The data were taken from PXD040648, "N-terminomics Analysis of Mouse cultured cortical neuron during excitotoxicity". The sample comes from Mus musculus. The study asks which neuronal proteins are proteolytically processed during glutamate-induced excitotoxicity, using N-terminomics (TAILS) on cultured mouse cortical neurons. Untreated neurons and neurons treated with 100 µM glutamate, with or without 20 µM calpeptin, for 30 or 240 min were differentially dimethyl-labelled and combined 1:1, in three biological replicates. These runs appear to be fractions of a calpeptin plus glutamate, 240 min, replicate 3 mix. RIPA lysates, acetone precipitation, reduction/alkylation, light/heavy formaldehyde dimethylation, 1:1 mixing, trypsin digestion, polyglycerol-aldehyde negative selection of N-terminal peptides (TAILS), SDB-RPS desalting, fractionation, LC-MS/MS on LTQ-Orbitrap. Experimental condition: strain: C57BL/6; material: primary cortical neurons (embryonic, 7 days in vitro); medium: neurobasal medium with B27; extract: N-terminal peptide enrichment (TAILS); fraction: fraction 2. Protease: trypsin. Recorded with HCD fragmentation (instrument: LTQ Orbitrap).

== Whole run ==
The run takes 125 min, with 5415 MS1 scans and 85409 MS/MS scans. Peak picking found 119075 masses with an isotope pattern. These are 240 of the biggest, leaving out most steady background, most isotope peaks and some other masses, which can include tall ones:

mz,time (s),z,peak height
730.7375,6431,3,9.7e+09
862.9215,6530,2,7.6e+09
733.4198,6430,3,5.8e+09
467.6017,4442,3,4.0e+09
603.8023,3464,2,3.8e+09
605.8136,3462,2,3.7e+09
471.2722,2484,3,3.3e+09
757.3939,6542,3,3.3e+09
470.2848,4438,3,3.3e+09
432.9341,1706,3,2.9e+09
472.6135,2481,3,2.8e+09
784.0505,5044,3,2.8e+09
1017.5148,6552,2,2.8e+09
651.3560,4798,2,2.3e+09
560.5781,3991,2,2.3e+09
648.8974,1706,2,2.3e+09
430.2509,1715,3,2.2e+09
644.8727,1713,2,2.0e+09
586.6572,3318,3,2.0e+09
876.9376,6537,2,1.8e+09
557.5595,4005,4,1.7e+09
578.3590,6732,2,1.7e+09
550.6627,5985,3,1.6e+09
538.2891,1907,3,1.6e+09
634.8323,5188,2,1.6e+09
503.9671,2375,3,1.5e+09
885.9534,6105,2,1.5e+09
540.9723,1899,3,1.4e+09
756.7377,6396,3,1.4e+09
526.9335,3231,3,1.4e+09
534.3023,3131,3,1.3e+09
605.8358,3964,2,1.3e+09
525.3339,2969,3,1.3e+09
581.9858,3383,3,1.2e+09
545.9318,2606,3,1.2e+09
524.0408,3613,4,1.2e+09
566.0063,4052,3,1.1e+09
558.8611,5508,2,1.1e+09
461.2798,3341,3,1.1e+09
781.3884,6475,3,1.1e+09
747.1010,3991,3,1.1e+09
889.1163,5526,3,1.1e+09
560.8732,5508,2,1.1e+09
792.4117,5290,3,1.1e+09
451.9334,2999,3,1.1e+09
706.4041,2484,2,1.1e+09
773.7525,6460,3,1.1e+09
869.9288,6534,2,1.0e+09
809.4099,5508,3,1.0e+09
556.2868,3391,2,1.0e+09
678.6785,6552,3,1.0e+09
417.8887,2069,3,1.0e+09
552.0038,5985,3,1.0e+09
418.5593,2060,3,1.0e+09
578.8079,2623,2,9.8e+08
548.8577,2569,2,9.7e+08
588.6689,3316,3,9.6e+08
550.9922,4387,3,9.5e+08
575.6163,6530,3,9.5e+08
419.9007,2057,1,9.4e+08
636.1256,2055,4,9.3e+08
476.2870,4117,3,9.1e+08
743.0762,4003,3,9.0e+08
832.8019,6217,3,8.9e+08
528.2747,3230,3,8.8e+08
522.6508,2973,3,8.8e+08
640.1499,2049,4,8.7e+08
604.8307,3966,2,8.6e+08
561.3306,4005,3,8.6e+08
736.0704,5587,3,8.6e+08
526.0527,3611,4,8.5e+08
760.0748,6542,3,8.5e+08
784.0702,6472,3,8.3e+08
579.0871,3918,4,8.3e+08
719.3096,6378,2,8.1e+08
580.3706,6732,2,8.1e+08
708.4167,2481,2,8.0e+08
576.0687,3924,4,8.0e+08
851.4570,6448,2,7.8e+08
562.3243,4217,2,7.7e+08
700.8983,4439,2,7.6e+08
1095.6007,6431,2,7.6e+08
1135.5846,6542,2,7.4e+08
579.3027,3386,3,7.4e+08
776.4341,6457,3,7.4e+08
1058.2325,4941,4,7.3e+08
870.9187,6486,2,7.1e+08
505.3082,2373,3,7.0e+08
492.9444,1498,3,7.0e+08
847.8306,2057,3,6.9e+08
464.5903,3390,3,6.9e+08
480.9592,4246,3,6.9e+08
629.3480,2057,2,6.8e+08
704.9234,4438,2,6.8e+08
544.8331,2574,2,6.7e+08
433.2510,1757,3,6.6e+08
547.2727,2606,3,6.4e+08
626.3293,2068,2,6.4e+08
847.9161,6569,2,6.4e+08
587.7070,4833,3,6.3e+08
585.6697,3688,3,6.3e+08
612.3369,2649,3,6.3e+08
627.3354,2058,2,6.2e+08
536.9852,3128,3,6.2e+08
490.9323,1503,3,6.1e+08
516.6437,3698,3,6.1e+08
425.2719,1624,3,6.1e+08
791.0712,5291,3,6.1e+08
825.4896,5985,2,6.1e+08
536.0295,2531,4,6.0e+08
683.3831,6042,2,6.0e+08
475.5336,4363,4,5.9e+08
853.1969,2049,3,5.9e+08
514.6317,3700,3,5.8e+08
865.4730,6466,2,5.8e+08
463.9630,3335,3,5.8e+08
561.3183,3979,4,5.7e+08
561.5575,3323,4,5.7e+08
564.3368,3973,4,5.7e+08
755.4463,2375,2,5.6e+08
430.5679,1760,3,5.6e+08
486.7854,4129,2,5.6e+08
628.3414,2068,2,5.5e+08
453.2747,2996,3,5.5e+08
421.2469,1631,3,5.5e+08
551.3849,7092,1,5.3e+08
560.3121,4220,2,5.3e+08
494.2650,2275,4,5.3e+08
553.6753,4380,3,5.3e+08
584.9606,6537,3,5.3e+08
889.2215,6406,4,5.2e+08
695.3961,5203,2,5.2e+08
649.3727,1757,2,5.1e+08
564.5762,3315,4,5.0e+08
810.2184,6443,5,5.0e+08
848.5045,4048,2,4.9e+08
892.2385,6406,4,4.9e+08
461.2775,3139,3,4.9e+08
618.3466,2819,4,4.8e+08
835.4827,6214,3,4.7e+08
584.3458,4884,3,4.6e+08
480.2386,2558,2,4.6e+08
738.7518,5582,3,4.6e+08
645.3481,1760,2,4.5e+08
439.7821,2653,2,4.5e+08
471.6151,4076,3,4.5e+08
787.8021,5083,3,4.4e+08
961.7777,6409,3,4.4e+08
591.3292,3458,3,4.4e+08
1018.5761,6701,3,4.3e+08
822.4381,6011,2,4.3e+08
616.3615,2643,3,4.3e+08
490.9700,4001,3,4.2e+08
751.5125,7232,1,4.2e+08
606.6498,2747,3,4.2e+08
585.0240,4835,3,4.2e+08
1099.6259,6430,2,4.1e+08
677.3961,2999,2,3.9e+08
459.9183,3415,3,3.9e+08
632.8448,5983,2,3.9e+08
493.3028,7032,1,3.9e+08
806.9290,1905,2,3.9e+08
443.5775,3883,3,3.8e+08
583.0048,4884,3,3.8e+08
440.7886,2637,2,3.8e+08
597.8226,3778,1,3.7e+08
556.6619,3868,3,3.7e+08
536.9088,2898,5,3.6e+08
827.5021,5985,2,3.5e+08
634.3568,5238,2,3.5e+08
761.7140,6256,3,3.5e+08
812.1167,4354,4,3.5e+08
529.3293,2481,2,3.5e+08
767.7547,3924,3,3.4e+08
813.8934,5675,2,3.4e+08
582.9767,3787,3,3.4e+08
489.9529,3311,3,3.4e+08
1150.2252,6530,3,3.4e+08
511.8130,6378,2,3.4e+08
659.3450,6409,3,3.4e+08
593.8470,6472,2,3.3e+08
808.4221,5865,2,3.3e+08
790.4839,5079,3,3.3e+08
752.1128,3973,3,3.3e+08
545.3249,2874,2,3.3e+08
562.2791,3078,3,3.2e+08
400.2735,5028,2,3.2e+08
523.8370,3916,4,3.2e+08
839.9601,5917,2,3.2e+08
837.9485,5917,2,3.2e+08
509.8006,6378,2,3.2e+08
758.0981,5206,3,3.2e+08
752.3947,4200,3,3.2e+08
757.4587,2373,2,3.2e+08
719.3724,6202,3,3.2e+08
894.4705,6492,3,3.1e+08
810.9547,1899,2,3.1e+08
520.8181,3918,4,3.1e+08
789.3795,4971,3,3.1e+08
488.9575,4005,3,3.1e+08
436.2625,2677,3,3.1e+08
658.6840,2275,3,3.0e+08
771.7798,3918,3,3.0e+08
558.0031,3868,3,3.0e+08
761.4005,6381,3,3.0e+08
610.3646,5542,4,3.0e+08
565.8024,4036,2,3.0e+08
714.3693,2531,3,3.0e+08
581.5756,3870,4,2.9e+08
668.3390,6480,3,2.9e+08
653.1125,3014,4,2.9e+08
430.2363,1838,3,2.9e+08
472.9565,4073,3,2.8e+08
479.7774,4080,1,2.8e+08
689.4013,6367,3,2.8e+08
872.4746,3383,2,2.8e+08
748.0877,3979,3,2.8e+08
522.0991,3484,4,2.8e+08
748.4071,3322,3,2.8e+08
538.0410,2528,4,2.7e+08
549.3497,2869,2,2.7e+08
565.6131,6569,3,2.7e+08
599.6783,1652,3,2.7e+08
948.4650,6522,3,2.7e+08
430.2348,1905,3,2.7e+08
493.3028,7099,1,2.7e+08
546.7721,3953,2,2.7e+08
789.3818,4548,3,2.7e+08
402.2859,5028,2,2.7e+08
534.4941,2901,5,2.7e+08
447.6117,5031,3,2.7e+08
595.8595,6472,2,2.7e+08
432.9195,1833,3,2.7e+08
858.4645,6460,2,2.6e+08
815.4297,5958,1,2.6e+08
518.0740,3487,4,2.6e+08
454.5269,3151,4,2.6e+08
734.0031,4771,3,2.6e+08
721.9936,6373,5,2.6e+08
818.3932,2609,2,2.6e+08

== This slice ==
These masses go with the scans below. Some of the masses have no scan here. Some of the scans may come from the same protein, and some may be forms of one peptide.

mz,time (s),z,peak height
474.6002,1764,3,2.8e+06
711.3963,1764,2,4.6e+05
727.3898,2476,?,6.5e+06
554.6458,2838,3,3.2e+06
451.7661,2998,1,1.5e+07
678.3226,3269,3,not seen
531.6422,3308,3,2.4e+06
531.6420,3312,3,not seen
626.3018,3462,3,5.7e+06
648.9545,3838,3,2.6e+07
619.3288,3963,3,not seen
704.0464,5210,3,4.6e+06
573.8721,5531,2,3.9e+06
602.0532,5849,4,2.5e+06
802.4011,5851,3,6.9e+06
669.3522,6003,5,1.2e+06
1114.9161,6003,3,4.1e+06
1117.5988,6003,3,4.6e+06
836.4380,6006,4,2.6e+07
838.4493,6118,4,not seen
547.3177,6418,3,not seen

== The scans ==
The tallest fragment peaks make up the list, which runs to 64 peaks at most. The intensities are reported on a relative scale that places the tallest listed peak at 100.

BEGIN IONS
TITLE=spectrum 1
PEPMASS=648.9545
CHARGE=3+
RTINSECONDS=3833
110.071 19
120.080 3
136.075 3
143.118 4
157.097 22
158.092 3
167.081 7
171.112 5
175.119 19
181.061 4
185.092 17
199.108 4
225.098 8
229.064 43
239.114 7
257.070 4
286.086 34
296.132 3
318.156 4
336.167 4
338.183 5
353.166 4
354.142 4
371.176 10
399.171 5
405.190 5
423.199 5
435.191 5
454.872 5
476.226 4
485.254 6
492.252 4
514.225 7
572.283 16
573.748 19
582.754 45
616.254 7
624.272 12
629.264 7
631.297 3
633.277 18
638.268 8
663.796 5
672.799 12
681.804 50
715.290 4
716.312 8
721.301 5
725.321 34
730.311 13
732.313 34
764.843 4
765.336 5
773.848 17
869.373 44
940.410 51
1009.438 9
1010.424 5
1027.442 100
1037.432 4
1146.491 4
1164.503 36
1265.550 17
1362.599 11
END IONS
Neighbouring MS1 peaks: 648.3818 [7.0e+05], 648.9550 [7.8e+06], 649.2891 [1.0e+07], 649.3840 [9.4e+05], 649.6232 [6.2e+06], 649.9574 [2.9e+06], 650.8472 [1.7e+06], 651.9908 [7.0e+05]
Assignment: MN[Ammonia-loss]GLPSPTHSAHC[Carbamidomethyl]SFYR (likely, 75%)
Peak assignments: immonium H (110.07), immonium F (120.08), immonium Y (136.08), int. GL-CO (143.12), int. PS-CO (157.10), y1-NH3 (158.09), int. PS-H2O (167.08), int. GL (171.11), y1 (175.12), int. PS (185.09), int. PT (199.11), int. HS (225.10), b2 (229.06), int. TH (239.11), b3 (286.09), int. PTH-H2O (318.16), int. PTH (336.17), y2 (338.18), a4 (371.18), b4 (399.17), int. SPTH (423.20), y6²⁺ (435.19), y3 (485.25), y8²⁺ (514.23), y4 (572.28), y9-H2O²⁺ (573.75), y9²⁺ (582.75), y10-H2O²⁺ (624.27), int. PTHSAH (631.30), y10²⁺ (633.28), y11-H2O²⁺ (672.80), y11²⁺ (681.80), y5-NH3 (715.29), y12-H2O²⁺ (716.31), y12²⁺ (725.32), y5 (732.31), y13-H2O²⁺ (764.84), y13-NH3²⁺ (765.34), y13²⁺ (773.85), y6 (869.37), y7 (940.41), y8-H2O (1009.44), y8-NH3 (1010.42), y8 (1027.44), y9-H2O (1146.49), y9 (1164.50), y10 (1265.55), y11 (1362.60)

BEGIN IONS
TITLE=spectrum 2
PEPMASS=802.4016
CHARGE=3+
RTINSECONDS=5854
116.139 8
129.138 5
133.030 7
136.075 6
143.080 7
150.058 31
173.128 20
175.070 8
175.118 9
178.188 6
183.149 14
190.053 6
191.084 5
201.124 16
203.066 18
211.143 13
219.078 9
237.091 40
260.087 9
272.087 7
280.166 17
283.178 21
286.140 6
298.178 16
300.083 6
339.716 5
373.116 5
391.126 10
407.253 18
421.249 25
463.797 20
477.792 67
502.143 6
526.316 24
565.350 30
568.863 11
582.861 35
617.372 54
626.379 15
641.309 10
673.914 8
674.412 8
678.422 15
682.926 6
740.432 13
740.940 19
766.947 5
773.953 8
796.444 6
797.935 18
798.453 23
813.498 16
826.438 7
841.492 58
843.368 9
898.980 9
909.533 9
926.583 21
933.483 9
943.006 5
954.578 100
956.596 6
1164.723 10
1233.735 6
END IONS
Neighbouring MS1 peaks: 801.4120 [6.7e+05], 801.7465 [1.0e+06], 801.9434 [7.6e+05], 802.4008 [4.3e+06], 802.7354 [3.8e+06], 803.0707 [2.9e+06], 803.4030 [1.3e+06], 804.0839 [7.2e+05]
Assignment: [Dimethyl]-KHK[Dimethyl]DLYLPLSLDDSDSLGDSM (probable, 90%)
Peak assignments: a1 (129.14), immonium Y (136.08), y1 (150.06), int. LS-CO (173.13), int. DS-CO (175.07), int. LP-CO (183.15), int. LS (201.12), int. DS (203.07), int. LP (211.14), y2-H2O (219.08), y2 (237.09), int. GDS (260.09), int. PLS-H2O (280.17), b4²⁺ (283.18), int. LGD (286.14), int. PLS (298.18), b5²⁺ (339.72), y4-H2O (391.13), b6²⁺ (421.25), b7²⁺ (477.79), b8²⁺ (526.32), b4 (565.35), b9²⁺ (582.86), b10-H2O²⁺ (617.37), b10²⁺ (626.38), int. PLSLDD (641.31), b11-H2O²⁺ (673.91), b11-NH3²⁺ (674.41), b5 (678.42), b11²⁺ (682.93), b12²⁺ (740.43), b12²⁺ M+1 (740.94), b13²⁺ (797.94), a6 (813.50), b6 (841.49), b15²⁺ (898.98), a7 (926.58), b16-H2O²⁺ (933.48), b7 (954.58), b9 (1164.72), b10-H2O (1233.74)

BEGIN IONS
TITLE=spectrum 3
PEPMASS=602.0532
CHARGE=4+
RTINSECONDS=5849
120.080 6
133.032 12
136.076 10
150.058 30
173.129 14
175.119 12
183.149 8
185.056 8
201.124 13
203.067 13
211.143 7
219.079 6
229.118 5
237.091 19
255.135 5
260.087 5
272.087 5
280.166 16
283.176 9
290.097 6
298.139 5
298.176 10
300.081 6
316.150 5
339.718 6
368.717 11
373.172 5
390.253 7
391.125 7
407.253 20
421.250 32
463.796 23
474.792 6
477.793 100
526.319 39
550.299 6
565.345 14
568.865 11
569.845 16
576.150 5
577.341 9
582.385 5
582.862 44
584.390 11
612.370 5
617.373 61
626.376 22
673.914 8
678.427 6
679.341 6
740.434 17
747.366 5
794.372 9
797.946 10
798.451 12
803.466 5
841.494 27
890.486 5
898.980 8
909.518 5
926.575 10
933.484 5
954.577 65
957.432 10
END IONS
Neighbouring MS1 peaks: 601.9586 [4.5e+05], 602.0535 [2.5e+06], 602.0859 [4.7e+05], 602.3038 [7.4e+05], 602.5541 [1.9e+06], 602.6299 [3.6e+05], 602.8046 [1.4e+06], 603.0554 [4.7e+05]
The same neutral mass as scan 2, at another charge and at about the same time. The peaks in common include that scan's b8²⁺, b9²⁺, b10²⁺, b12²⁺, b13²⁺, b15²⁺, y1 and y2.
Assignment: [Dimethyl]-KHK[Dimethyl]DLYLPLSLDDSDSLGDSM (probable, 90%)
Peak assignments: immonium Y (136.08), y1 (150.06), int. LS-CO (173.13), int. LP-CO (183.15), int. DS-H2O (185.06), int. LS (201.12), int. DS (203.07), int. LP (211.14), y2-H2O (219.08), int. DL (229.12), y2 (237.09), int. GDS (260.09), int. SDS-H2O (272.09), int. PLS-H2O (280.17), b4²⁺ (283.18), int. SDS (290.10), int. SLD-H2O (298.14), int. PLS (298.18), int. SLD (316.15), b5²⁺ (339.72), int. DSLG (373.17), y4-H2O (391.13), b6²⁺ (421.25), b7²⁺ (477.79), b8²⁺ (526.32), b4 (565.35), b9²⁺ (582.86), b10-H2O²⁺ (617.37), b10²⁺ (626.38), b11-H2O²⁺ (673.91), b5 (678.43), b12²⁺ (740.43), b13²⁺ (797.95), b13²⁺ M+1 (798.45), b6 (841.49), b15²⁺ (898.98), b16-H2O²⁺ (933.48), b7 (954.58)

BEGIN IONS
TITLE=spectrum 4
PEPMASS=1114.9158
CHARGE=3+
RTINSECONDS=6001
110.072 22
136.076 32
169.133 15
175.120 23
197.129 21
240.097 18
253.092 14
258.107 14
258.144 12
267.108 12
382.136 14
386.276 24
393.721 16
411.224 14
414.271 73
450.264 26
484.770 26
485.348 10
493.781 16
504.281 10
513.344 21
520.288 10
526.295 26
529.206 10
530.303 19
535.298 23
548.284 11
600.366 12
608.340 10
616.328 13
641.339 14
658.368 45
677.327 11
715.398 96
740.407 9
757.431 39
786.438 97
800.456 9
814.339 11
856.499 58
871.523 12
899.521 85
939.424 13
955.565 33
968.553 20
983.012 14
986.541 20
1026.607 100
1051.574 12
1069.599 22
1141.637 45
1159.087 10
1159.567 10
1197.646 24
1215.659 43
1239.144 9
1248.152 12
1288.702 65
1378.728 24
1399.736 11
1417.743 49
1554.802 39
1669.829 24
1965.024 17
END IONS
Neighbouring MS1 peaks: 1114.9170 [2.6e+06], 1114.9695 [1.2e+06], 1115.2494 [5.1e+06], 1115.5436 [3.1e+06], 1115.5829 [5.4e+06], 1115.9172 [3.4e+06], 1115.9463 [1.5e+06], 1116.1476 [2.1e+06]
Assignment: [Dimethyl]-ASAK[Dimethyl]VSDAISTQYPVVDHEFDAVVVGAGGAGLR (probable, 90%)
Peak assignments: immonium H (110.07), immonium Y (136.08), int. PV-CO (169.13), y1 (175.12), int. PV (197.13), int. DH (253.09), b3 (258.14), int. HE (267.11), int. DHE (382.14), a4 (386.28), b8²⁺ (393.72), int. PVVD (411.22), b4 (414.27), b9²⁺ (450.26), b10-H2O²⁺ (484.77), a5 (485.35), b10²⁺ (493.78), b5 (513.34), int. DHEF (529.21), y6 (530.30), b11-H2O²⁺ (535.30), int. PVVDH (548.28), b6 (600.37), b12²⁺ (608.34), y8-NH3 (641.34), y8 (658.37), int. PVVDHE (677.33), b7 (715.40), y9-NH3 (740.41), y9 (757.43), b8 (786.44), y10 (856.50), a9 (871.52), b9 (899.52), y11 (955.57), b10-H2O (968.55), y20²⁺ (983.01), b10 (986.54), y12 (1026.61), b11-H2O (1069.60), y13 (1141.64), b21²⁺ (1159.09), b12-H2O (1197.65), b12 (1215.66), y14 (1288.70), b13 (1378.73), y15-H2O (1399.74), y15 (1417.74), y16 (1554.80), y17 (1669.83), y20 (1965.02)

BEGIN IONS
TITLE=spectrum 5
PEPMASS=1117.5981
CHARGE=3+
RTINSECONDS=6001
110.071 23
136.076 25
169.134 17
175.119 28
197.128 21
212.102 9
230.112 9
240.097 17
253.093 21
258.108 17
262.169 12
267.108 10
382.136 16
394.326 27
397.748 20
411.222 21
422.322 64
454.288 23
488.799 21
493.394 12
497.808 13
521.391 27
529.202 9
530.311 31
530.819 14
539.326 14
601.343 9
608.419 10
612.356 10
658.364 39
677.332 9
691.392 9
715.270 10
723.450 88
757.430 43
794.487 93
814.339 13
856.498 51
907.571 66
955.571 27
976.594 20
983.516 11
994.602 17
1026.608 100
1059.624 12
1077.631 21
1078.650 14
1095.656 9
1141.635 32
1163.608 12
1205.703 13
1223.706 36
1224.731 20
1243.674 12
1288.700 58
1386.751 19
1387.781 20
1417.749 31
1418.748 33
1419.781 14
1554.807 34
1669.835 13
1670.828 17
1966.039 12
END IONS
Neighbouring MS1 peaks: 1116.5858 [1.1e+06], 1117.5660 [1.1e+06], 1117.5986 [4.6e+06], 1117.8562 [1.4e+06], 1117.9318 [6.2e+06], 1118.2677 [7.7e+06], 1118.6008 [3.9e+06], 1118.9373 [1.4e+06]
Against scan 4, the neutral mass is about 8.05 Da heavier. The peaks in common include that scan's y10, y11, y12, y13, y14, y15, y16 and y17. Shifted by that mass: that scan's b4 to 422.32, b5 to 521.39, b6 to 608.42, b7 to 723.45, b8 to 794.49.
Assignment: [Dimethyl:2H(4)]-ASAK[Dimethyl:2H(4)]VSDAISTQYPVVDHEFDAVVVGAGGAGLR (probable, 90%)
Peak assignments: immonium H (110.07), immonium Y (136.08), int. PV-CO (169.13), y1 (175.12), int. PV (197.13), int. TQ-H2O (212.10), int. TQ (230.11), int. DH (253.09), b3 (262.17), int. HE (267.11), int. DHE (382.14), a4 (394.33), b8²⁺ (397.75), int. PVVD (411.22), b4 (422.32), b9²⁺ (454.29), b10-H2O²⁺ (488.80), a5 (493.39), b10²⁺ (497.81), b5 (521.39), int. DHEF (529.20), y6 (530.31), b11-H2O²⁺ (539.33), y7 (601.34), b6 (608.42), b12²⁺ (612.36), y8 (658.36), b7 (723.45), y9 (757.43), b8 (794.49), y10 (856.50), b9 (907.57), y11 (955.57), b10-H2O (976.59), b10 (994.60), y12 (1026.61), b11-H2O (1077.63), b11 (1095.66), y13 (1141.64), b12-H2O (1205.70), b12 (1223.71), y14 (1288.70), y15 (1417.75), y15 M+1 (1418.75), y16 (1554.81), y17 (1669.84), y17 M+1 (1670.83)

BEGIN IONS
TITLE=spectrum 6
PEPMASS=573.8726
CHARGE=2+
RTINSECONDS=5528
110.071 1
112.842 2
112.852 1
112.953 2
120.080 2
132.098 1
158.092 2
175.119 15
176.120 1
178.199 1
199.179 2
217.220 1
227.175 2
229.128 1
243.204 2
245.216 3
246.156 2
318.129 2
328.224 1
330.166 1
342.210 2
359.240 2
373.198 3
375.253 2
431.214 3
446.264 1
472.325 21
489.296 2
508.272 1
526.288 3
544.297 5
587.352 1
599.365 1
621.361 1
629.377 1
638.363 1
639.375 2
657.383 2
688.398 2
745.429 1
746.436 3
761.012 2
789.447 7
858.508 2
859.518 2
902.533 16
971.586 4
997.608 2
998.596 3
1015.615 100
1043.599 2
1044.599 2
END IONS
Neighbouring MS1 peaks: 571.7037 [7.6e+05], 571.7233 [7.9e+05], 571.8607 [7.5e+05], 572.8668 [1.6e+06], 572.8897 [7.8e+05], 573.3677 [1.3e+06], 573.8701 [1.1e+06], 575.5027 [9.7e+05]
Assignment: [Dimethyl:2H(4)]-VLITTDLLAR (probable, 90%)
Peak assignments: y1-NH3 (158.09), y1 (175.12), y1 M+1 (176.12), int. LI-CO (199.18), a2 (217.22), int. LI (227.18), y2-NH3 (229.13), b2 (245.22), y2 (246.16), int. TTD (318.13), int. LIT (328.22), int. TDL (330.17), y3-NH3 (342.21), y3 (359.24), int. ITTD (431.21), y4 (472.33), y5 (587.35), y6 (688.40), y7 (789.45), y8 (902.53), y9-H2O (997.61), y9-NH3 (998.60), y9 (1015.62)

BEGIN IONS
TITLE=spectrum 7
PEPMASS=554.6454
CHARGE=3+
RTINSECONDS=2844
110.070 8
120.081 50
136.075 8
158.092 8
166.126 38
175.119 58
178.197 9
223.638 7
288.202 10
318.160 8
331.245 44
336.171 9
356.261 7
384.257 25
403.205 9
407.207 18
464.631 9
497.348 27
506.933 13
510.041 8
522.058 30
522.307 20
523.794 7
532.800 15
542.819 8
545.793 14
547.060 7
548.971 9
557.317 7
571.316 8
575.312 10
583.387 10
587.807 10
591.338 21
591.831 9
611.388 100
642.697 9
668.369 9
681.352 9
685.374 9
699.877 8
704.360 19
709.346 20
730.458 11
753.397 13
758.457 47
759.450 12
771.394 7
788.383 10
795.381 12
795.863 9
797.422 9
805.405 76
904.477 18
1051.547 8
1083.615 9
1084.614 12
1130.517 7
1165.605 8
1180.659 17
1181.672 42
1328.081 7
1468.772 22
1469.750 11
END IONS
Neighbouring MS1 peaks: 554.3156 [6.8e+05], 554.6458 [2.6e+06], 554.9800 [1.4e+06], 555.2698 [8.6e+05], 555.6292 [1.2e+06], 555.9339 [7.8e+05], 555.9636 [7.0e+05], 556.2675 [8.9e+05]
Assignment: K[Dimethyl]GVAINFVTEEDK[Dimethyl]R (likely, 80%) / [Dimethyl]-KGVAINFVTEEDK[Dimethyl]R (unlikely, 10%)
Peak assignments (top candidate): immonium F (120.08), y1-NH3 (158.09), y2²⁺ (166.13), y1 (175.12), y3²⁺ (223.64), y2 (331.25), b4 (384.26), y6²⁺ (403.21), b5 (497.35), prec-NH3³⁺ (548.97), y4 (575.31), b6 (611.39), y5 (704.36), a7 (730.46), y13²⁺ (753.40), b7 (758.46), y6-NH3 (788.38), y6 (805.41), y7 (904.48), y8 (1051.55), y9 (1165.61)

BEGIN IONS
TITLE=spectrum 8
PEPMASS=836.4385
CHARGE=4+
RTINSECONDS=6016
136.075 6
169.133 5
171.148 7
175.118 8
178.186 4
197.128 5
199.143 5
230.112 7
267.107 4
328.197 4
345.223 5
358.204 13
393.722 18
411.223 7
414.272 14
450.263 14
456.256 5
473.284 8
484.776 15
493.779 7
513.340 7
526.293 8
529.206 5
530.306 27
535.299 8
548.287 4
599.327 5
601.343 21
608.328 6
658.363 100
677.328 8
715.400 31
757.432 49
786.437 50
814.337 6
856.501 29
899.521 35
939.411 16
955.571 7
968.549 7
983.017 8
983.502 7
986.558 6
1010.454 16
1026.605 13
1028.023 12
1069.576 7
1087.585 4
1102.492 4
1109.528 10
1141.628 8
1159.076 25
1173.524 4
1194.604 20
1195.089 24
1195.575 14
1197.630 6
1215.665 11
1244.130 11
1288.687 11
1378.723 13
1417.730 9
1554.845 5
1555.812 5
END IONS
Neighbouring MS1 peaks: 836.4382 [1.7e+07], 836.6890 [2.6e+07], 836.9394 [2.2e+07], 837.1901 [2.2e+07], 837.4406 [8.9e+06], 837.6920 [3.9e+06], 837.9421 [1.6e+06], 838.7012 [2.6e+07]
The same neutral mass as scan 4, in a different charge state and at about the same time. Shared peaks include that scan's y8, y9, y10, y11, y12, y13, y15 and y20²⁺.
Assignment: [Dimethyl]-ASAK[Dimethyl]VSDAISTQYPVVDHEFDAVVVGAGGAGLR (probable, 90%)
Peak assignments: immonium Y (136.08), int. PV-CO (169.13), int. VV-CO (171.15), y1 (175.12), int. PV (197.13), int. VV (199.14), int. TQ (230.11), int. HE (267.11), y3-NH3 (328.20), y3 (345.22), b7²⁺ (358.20), b8²⁺ (393.72), int. PVVD (411.22), b4 (414.27), b9²⁺ (450.26), y5-NH3 (456.26), y5 (473.28), b10-H2O²⁺ (484.78), b10²⁺ (493.78), b5 (513.34), int. DHEF (529.21), y6 (530.31), b11-H2O²⁺ (535.30), int. PVVDH (548.29), b12-H2O²⁺ (599.33), y7 (601.34), b12²⁺ (608.33), y8 (658.36), int. PVVDHE (677.33), b7 (715.40), y9 (757.43), b8 (786.44), y10 (856.50), b9 (899.52), y11 (955.57), b10-H2O (968.55), y20²⁺ (983.02), b10 (986.56), y12 (1026.61), b19²⁺ (1028.02), y13 (1141.63), b21²⁺ (1159.08), b12 (1215.67), b23²⁺ (1244.13), b13 (1378.72), y15 (1417.73)

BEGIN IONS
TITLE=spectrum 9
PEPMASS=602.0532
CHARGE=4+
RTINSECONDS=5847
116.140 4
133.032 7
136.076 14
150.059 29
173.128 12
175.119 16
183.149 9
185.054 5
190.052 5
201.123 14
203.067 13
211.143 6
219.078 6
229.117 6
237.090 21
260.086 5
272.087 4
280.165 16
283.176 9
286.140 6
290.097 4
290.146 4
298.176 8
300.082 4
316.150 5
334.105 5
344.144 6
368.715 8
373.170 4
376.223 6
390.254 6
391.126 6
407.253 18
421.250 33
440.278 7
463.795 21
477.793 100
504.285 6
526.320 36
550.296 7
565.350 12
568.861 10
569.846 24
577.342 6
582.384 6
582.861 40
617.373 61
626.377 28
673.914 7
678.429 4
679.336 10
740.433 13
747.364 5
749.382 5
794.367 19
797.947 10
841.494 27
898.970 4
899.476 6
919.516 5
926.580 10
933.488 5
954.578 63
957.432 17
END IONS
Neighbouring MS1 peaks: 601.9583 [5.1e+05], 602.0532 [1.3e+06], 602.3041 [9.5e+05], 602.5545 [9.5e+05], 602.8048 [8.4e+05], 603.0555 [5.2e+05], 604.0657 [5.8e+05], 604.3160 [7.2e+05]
The same precursor as scan 3 and at about the same time. The peaks in common include that scan's b8²⁺, b9²⁺, b10²⁺, b12²⁺, b13²⁺, b15²⁺, y1 and y2.
Assignment: [Dimethyl]-KHK[Dimethyl]DLYLPLSLDDSDSLGDSM (probable, 90%)
Peak assignments: immonium Y (136.08), y1 (150.06), int. LS-CO (173.13), int. LP-CO (183.15), int. DS-H2O (185.05), int. LS (201.12), int. DS (203.07), int. LP (211.14), y2-H2O (219.08), int. DL (229.12), y2 (237.09), int. GDS (260.09), int. SDS-H2O (272.09), int. PLS-H2O (280.17), b4²⁺ (283.18), int. LGD (286.14), int. SDS (290.10), int. PLS (298.18), int. SLD (316.15), y3-H2O (334.11), int. LDD (344.14), int. DSLG (373.17), y4-H2O (391.13), b6²⁺ (421.25), b7²⁺ (477.79), b8²⁺ (526.32), b4 (565.35), b9²⁺ (582.86), b10-H2O²⁺ (617.37), b10²⁺ (626.38), b11-H2O²⁺ (673.91), b5 (678.43), b12²⁺ (740.43), b13²⁺ (797.95), b6 (841.49), b15²⁺ (898.97), b15²⁺ M+1 (899.48), a7 (926.58), b16-H2O²⁺ (933.49), b7 (954.58)

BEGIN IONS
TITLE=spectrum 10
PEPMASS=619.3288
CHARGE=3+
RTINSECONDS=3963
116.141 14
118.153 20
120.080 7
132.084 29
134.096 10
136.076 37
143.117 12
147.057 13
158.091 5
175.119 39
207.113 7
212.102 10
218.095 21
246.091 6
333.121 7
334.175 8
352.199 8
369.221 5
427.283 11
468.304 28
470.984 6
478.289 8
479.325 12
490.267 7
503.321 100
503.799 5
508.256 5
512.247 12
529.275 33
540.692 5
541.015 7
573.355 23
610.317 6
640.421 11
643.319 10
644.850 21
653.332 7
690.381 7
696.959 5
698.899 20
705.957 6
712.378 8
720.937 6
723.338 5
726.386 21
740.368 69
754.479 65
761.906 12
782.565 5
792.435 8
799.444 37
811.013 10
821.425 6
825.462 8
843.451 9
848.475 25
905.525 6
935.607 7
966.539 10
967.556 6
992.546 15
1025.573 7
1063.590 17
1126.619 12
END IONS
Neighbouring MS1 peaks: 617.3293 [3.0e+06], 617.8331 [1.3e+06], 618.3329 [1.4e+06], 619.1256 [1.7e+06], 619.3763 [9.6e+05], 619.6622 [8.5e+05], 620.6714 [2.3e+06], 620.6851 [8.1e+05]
Assignment: GIYAYGFEK[Dimethyl]PSAIQQR (possible, 40%)
Peak assignments: immonium F (120.08), immonium Y (136.08), a2 (143.12), y1-NH3 (158.09), y1 (175.12), b3 (334.18), y8²⁺ (478.29), int. GFEK[Dimethyl] (490.27), b9²⁺ (529.28), y11²⁺ (644.85), y12²⁺ (726.39), y13²⁺ (761.91), y7 (799.44)

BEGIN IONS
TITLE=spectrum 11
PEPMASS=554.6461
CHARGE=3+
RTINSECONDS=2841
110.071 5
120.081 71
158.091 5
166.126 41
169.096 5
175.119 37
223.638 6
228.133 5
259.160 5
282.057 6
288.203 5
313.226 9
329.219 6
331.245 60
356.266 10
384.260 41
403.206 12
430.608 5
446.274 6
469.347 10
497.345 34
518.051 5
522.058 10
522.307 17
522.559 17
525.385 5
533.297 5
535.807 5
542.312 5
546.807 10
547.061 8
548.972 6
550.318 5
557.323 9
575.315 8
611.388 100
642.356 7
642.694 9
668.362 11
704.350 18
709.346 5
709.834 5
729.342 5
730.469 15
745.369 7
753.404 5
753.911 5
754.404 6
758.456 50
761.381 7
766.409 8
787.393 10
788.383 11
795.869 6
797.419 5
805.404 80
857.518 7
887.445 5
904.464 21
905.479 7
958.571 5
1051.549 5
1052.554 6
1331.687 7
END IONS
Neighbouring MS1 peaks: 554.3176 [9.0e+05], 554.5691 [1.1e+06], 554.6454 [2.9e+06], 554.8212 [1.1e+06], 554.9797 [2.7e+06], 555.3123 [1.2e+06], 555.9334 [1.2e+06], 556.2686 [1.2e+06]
Assignment: K[Dimethyl]GVAINFVTEEDK[Dimethyl]R (likely, 75%) / [Dimethyl]-KGVAINFVTEEDK[Dimethyl]R (unlikely, 15%)
Peak assignments (top candidate): immonium F (120.08), y1-NH3 (158.09), y2²⁺ (166.13), y1 (175.12), y3²⁺ (223.64), int. IN (228.13), b3 (313.23), y2 (331.25), a4 (356.27), b4 (384.26), y6²⁺ (403.21), y3 (446.27), a5 (469.35), b5 (497.35), prec-NH3³⁺ (548.97), y4 (575.32), b6 (611.39), y5 (704.35), y13²⁺ (753.40), y13²⁺ M+1 (753.91), b7 (758.46), y6-H2O (787.39), y6-NH3 (788.38), y6 (805.40), b8 (857.52), y7-NH3 (887.45), y7 (904.46), b9 (958.57), y8 (1051.55), y8 M+1 (1052.55), b12 (1331.69)

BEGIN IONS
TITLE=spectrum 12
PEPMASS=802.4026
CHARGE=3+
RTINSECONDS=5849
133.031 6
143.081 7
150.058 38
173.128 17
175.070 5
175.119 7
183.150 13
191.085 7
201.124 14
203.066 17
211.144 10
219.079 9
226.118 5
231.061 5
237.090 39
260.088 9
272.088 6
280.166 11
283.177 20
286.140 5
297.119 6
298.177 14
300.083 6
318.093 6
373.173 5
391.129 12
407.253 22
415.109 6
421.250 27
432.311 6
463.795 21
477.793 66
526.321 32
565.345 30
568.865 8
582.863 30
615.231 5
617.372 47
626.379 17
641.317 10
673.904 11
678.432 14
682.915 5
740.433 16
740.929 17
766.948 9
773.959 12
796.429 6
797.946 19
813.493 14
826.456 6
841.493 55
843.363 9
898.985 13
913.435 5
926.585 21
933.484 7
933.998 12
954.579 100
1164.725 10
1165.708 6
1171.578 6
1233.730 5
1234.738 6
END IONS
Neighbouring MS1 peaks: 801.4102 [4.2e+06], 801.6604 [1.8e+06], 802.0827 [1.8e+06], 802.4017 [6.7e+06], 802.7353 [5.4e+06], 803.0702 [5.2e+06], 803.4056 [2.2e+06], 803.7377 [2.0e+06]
Same neutral mass as scan 3, in a different charge state and at about the same time. Shared peaks include scan 3's b8²⁺, b9²⁺, b10²⁺, b12²⁺, b13²⁺, b15²⁺, y1 and y2.
Assignment: [Dimethyl]-KHK[Dimethyl]DLYLPLSLDDSDSLGDSM (probable, 85%)
Peak assignments: y1 (150.06), int. LS-CO (173.13), int. DS-CO (175.07), int. LP-CO (183.15), int. LS (201.12), int. DS (203.07), int. LP (211.14), y2-H2O (219.08), int. DD (231.06), y2 (237.09), int. GDS (260.09), int. PLS-H2O (280.17), b4²⁺ (283.18), int. LGD (286.14), int. PLS (298.18), int. DDS-H2O (300.08), int. DDS (318.09), int. DSLG (373.17), y4-H2O (391.13), b6²⁺ (421.25), b3-H2O (432.31), b7²⁺ (477.79), b8²⁺ (526.32), b4 (565.35), b9²⁺ (582.86), b10-H2O²⁺ (617.37), b10²⁺ (626.38), int. PLSLDD (641.32), b5 (678.43), b11²⁺ (682.92), b12²⁺ (740.43), b12²⁺ M+1 (740.93), b13²⁺ (797.95), b6 (841.49), b15²⁺ (898.99), a7 (926.59), b16-H2O²⁺ (933.48), b7 (954.58), b9 (1164.73), b10-H2O (1233.73), b10-H2O M+1 (1234.74)

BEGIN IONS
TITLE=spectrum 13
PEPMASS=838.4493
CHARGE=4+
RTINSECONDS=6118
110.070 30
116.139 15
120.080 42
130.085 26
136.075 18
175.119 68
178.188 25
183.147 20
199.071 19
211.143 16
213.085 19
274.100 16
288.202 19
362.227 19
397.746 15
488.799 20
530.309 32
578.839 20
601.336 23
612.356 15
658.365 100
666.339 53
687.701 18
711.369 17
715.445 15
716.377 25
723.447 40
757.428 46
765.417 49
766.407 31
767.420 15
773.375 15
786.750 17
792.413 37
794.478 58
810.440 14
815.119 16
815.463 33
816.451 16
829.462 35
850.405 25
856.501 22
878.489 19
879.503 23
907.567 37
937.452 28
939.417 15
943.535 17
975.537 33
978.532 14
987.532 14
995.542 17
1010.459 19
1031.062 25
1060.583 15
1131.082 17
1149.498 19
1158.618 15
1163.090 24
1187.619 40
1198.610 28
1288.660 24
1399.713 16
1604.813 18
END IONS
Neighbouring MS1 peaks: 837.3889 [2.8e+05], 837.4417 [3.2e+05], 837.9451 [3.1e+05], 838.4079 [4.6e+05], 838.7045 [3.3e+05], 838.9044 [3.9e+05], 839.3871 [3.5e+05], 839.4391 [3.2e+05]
Assignment: [Dimethyl:2H(4)]-ASAK[Dimethyl:2H(4)]VSDAISTQYPVVDHEFDAVVVGAGGAGLR (possible, 40%)
Peak assignments: immonium H (110.07), immonium F (120.08), immonium Y (136.08), y1 (175.12), int. SDA (274.10), y2 (288.20), b7²⁺ (362.23), b8²⁺ (397.75), b10-H2O²⁺ (488.80), y6 (530.31), y7 (601.34), b12²⁺ (612.36), y8 (658.37), b7 (723.45), y9 (757.43), b8 (794.48), y10 (856.50), b9 (907.57), b21²⁺ (1163.09), b22²⁺ (1198.61), b24-H2O²⁺ (1288.66), y15-H2O (1399.71)

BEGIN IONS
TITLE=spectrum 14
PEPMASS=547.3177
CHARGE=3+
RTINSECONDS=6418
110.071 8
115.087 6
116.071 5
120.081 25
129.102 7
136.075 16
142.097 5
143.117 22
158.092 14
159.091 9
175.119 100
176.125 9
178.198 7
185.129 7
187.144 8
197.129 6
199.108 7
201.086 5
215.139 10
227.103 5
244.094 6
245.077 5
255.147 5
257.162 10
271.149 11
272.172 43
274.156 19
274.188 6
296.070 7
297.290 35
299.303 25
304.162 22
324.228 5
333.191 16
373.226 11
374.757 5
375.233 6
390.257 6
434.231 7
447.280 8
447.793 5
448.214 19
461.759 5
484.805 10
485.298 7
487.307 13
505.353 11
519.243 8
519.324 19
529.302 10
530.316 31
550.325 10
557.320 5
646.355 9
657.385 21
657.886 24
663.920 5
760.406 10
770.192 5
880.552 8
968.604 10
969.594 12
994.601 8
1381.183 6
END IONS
Assignment: TPDLK[Dimethyl]ALLNVVDSAR (likely, 80%)
Peak assignments: y1-NH3 (158.09), y1 (175.12), y1 M+1 (176.13), b2 (199.11), y3 (333.19), b7-H2O²⁺ (375.23), y4 (448.21), y10²⁺ (529.30), y6 (646.36), y12²⁺ (663.92), y7 (760.41), b8 (880.55), b9 (994.60)

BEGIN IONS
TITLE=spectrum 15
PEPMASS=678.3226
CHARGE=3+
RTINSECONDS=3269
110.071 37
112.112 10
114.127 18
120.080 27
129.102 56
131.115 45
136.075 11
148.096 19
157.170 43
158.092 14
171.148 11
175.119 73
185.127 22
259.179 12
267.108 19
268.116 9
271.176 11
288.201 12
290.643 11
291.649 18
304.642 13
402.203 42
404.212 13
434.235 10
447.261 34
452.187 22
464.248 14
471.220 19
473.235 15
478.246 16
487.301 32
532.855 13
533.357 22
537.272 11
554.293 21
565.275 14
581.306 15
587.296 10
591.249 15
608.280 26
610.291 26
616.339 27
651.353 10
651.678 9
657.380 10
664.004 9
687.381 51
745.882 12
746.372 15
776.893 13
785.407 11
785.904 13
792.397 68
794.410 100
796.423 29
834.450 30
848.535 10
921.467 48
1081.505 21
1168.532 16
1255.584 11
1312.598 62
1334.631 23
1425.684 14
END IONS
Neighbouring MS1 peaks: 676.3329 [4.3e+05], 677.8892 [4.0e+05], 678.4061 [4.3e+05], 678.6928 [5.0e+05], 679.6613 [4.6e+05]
Assignment: [Dimethyl]-QGQEHIGSSC[Carbamidomethyl]SFAEQALR (probable, 90%)
Peak assignments: immonium H (110.07), immonium F (120.08), a1 (129.10), y1-NH3 (158.09), y1 (175.12), int. AL (185.13), int. EH (267.11), y2-NH3 (271.18), y2 (288.20), b5²⁺ (304.64), int. GQEH (452.19), b4 (471.22), y4 (487.30), b5-NH3 (591.25), b5 (608.28), y5 (616.34), y6 (687.38), y7 (834.45), y8 (921.47), y9 (1081.51), y10 (1168.53), y11 (1255.58), y12 (1312.60), y13 (1425.68)

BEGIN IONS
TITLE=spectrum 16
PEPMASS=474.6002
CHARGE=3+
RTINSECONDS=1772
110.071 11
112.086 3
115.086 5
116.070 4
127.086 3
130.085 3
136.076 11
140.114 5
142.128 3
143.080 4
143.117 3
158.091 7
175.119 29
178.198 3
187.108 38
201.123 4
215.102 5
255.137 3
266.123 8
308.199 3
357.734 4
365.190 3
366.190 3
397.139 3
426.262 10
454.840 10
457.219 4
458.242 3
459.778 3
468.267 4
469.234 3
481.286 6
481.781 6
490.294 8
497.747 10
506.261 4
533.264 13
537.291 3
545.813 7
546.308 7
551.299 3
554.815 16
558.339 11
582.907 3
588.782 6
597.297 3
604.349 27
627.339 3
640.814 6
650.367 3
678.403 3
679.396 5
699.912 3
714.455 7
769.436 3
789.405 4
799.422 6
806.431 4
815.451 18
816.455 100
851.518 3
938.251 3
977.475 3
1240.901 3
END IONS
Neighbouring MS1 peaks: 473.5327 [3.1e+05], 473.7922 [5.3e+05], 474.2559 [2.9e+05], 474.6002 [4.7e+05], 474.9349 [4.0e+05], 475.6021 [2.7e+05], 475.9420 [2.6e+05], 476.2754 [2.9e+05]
Assignment: DVVEQHK[Dimethyl]AALQR (probable, 90%)
Peak assignments: immonium H (110.07), immonium R-NH3 (112.09), y1-NH3 (158.09), y1 (175.12), a2 (187.11), b2 (215.10), y6²⁺ (357.73), y7²⁺ (426.26), y8-NH3²⁺ (481.78), y8²⁺ (490.29), y9-H2O²⁺ (545.81), y9-NH3²⁺ (546.31), b10-H2O²⁺ (551.30), y9²⁺ (554.82), y5 (558.34), y10²⁺ (604.35), y6 (714.46), y7 (851.52)

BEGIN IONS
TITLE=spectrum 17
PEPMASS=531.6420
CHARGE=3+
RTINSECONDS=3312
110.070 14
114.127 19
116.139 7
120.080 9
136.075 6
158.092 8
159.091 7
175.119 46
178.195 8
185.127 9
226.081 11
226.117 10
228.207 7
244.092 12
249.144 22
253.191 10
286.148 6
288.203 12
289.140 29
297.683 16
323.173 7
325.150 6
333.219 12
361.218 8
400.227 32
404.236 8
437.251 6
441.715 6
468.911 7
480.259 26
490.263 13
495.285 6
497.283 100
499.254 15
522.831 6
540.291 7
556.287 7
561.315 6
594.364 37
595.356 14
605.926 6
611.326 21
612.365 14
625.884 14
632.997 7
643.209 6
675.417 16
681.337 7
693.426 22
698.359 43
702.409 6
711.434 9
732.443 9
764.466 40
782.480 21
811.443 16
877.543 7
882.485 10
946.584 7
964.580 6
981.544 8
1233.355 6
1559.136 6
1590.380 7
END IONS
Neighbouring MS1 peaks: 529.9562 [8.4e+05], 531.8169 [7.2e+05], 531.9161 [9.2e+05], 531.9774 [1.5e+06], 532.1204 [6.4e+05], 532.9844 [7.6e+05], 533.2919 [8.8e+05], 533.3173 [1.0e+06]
Assignment: ENVIK[Dimethyl]VAISNPPQR (probable, 90%)
Peak assignments: y1-NH3 (158.09), y1 (175.12), int. AI (185.13), b2-H2O (226.08), int. PQ (226.12), b2 (244.09), y4²⁺ (249.14), y2-NH3 (286.15), b5-H2O²⁺ (297.68), int. PPQ (323.17), b3-H2O (325.15), y3 (400.23), y4-NH3 (480.26), y4 (497.28), b5-H2O (594.36), b5-NH3 (595.36), y5 (611.33), b5 (612.37), y11²⁺ (625.88), y12²⁺ (675.42), y6-NH3 (681.34), b6-H2O (693.43), y6 (698.36), b6 (711.43), y13²⁺ (732.44), b7-H2O (764.47), b7 (782.48), y7 (811.44), b8-H2O (877.54), y8 (882.49), b9-H2O (964.58), y9 (981.54)

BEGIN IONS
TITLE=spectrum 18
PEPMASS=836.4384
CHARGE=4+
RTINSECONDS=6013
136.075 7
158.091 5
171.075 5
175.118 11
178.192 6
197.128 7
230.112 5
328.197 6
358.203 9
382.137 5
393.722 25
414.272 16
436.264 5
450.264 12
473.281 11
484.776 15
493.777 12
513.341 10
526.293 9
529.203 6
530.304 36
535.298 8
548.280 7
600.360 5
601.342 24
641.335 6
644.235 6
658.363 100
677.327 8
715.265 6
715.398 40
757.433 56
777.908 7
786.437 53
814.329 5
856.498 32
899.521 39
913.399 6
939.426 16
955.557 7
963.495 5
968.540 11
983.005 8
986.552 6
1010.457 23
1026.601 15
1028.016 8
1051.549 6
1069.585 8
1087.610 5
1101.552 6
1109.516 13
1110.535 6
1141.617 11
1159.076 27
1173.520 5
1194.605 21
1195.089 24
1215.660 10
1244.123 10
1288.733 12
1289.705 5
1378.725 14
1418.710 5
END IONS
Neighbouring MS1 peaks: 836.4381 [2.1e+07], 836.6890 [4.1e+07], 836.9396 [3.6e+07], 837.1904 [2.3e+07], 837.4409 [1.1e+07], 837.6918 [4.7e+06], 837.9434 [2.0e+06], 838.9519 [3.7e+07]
Same precursor as scan 8 and at about the same time. Shared peaks include that scan's y7, y8, y9, y10, y11, y12, y13 and y20²⁺.
Assignment: [Dimethyl]-ASAK[Dimethyl]VSDAISTQYPVVDHEFDAVVVGAGGAGLR (probable, 90%)
Peak assignments: immonium Y (136.08), y1-NH3 (158.09), y1 (175.12), int. PV (197.13), int. TQ (230.11), y3-NH3 (328.20), b7²⁺ (358.20), int. DHE (382.14), b8²⁺ (393.72), b4 (414.27), b9²⁺ (450.26), y5 (473.28), b10-H2O²⁺ (484.78), b10²⁺ (493.78), b5 (513.34), int. DHEF (529.20), y6 (530.30), b11-H2O²⁺ (535.30), int. PVVDH (548.28), y7 (601.34), y8-NH3 (641.34), y8 (658.36), int. PVVDHE (677.33), b7 (715.40), y9 (757.43), y16²⁺ (777.91), b8 (786.44), y10 (856.50), b9 (899.52), y11 (955.56), b18²⁺ (963.50), b10-H2O (968.54), y20²⁺ (983.01), b10 (986.55), y12 (1026.60), b19²⁺ (1028.02), b11-H2O (1069.59), b11 (1087.61), b20²⁺ (1101.55), y13 (1141.62), b21²⁺ (1159.08), b22²⁺ (1194.61), b12 (1215.66), b23²⁺ (1244.12), b13 (1378.73)

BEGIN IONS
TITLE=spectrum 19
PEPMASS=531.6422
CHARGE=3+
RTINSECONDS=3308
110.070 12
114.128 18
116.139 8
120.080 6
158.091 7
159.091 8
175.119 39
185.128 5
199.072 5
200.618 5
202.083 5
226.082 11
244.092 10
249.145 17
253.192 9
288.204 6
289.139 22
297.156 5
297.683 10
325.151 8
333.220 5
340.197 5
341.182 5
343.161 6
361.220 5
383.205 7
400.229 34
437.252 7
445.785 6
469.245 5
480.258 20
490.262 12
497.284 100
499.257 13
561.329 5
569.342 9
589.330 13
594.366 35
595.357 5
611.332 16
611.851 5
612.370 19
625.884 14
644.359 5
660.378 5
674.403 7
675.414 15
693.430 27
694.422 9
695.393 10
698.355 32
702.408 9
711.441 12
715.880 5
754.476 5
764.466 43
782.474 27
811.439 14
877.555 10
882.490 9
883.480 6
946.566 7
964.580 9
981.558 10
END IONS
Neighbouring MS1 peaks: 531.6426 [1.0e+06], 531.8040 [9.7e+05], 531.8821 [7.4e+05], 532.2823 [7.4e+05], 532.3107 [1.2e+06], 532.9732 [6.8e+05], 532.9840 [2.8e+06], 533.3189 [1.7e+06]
The same precursor as scan 17 and at about the same time. Recurring here: scan 17's y4²⁺, y5, y6, y7, y8, y9, y11²⁺ and y12²⁺.
Assignment: ENVIK[Dimethyl]VAISNPPQR (probable, 90%)
Peak assignments: y1-NH3 (158.09), y1 (175.12), int. AI (185.13), y3²⁺ (200.62), int. SN (202.08), b2-H2O (226.08), b2 (244.09), y4²⁺ (249.15), b5-H2O²⁺ (297.68), b3-H2O (325.15), b3 (343.16), y3-NH3 (383.21), y3 (400.23), y4-NH3 (480.26), y4 (497.28), y10²⁺ (569.34), b5-H2O (594.37), y5 (611.33), b5 (612.37), y11²⁺ (625.88), y12²⁺ (675.41), b6-H2O (693.43), b6-NH3 (694.42), y6 (698.36), b6 (711.44), b7-H2O (764.47), b7 (782.47), y7 (811.44), b8-H2O (877.56), y8 (882.49), b9-H2O (964.58), y9 (981.56)

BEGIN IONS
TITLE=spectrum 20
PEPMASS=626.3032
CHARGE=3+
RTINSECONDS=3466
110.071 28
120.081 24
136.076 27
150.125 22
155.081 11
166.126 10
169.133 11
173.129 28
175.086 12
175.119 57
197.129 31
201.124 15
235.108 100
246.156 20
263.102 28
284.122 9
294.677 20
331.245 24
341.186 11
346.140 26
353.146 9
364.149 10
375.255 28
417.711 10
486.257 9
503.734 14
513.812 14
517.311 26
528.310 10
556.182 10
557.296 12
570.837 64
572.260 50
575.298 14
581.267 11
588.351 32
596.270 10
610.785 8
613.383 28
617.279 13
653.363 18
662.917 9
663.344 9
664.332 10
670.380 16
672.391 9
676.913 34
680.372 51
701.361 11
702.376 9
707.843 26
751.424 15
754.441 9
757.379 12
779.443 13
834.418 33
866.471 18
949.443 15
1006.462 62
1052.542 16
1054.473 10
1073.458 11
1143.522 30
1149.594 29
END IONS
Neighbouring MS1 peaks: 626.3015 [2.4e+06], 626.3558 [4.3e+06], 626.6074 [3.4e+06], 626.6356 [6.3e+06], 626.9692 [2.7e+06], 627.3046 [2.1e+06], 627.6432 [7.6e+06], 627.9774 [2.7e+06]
Assignment: DFTVSALHGDMDQK[Dimethyl]ER (probable, 85%)
Peak assignments: immonium H (110.07), immonium F (120.08), int. TV-CO (173.13), y1 (175.12), int. TV (201.12), a2 (235.11), b2 (263.10), y4²⁺ (294.68), b3-H2O (346.14), b3 (364.15), y6²⁺ (417.71), y8²⁺ (503.73), y9²⁺ (572.26), y4 (588.35), y11²⁺ (664.33), y12²⁺ (707.84), y13²⁺ (757.38), y6 (834.42), y7 (949.44), y8 (1006.46), y9 (1143.52)

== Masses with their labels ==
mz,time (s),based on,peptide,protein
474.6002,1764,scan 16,DVVEQHK[Dimethyl]AALQR,Trim3
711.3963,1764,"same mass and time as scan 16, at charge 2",DVVEQHK[Dimethyl]AALQR,Trim3
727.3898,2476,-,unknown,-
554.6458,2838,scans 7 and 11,K[Dimethyl]GVAINFVTEEDK[Dimethyl]R (site uncertain),Eif4a2
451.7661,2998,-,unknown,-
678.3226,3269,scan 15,[Dimethyl]-QGQEHIGSSC[Carbamidomethyl]SFAEQALR,Trim3
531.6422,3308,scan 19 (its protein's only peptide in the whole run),ENVIK[Dimethyl]VAISNPPQR,Sart3 (rests on one peptide)
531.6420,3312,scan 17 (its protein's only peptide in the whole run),ENVIK[Dimethyl]VAISNPPQR,Sart3 (rests on one peptide)
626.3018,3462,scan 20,DFTVSALHGDMDQK[Dimethyl]ER,Eif4a2
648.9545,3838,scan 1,MN[Ammonia-loss]GLPSPTHSAHC[Carbamidomethyl]SFYR (uncertain),"Dcx, if the peptide is right"
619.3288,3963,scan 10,GIYAYGFEK[Dimethyl]PSAIQQR (only a guess),"Eif4a2 (or a close relative), if the peptide is right"
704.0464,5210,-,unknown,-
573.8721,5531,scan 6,[Dimethyl:2H(4)]-VLITTDLLAR,Eif4a2 (or a close relative)
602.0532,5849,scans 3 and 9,[Dimethyl]-KHK[Dimethyl]DLYLPLSLDDSDSLGDSM,a variant or close relative of Dcx
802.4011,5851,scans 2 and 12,[Dimethyl]-KHK[Dimethyl]DLYLPLSLDDSDSLGDSM,a variant or close relative of Dcx
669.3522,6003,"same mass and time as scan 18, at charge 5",[Dimethyl]-ASAK[Dimethyl]VSDAISTQYPVVDHEFDAVVVGAGGAGLR,Sdha
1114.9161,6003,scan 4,[Dimethyl]-ASAK[Dimethyl]VSDAISTQYPVVDHEFDAVVVGAGGAGLR,Sdha
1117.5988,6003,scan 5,[Dimethyl:2H(4)]-ASAK[Dimethyl:2H(4)]VSDAISTQYPVVDHEFDAVVVGAGGAGLR,Sdha
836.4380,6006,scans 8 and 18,[Dimethyl]-ASAK[Dimethyl]VSDAISTQYPVVDHEFDAVVVGAGGAGLR,Sdha
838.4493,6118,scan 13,[Dimethyl:2H(4)]-ASAK[Dimethyl:2H(4)]VSDAISTQYPVVDHEFDAVVVGAGGAGLR (only a guess),"Sdha, if the peptide is right"
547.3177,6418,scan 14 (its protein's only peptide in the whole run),TPDLK[Dimethyl]ALLNVVDSAR (uncertain),"Pld3, if the peptide is right (rests on one peptide)"

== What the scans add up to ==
- Scans 6, 7, 11 and 20: 3 peptides of Eukaryotic initiation factor 4A-II (Eif4a2, P10630). These scans cover residues 297-312, 326-335 and 370-383 of its 407 residues. 1 of the peptides could also come from a close relative. Scan 10 may belong here too.
- Scans 15 and 16: 2 peptides of Tripartite motif-containing protein 3 (Trim3, Q9R1R2). These scans cover residues 153-164 and 243-260 of its 744 residues.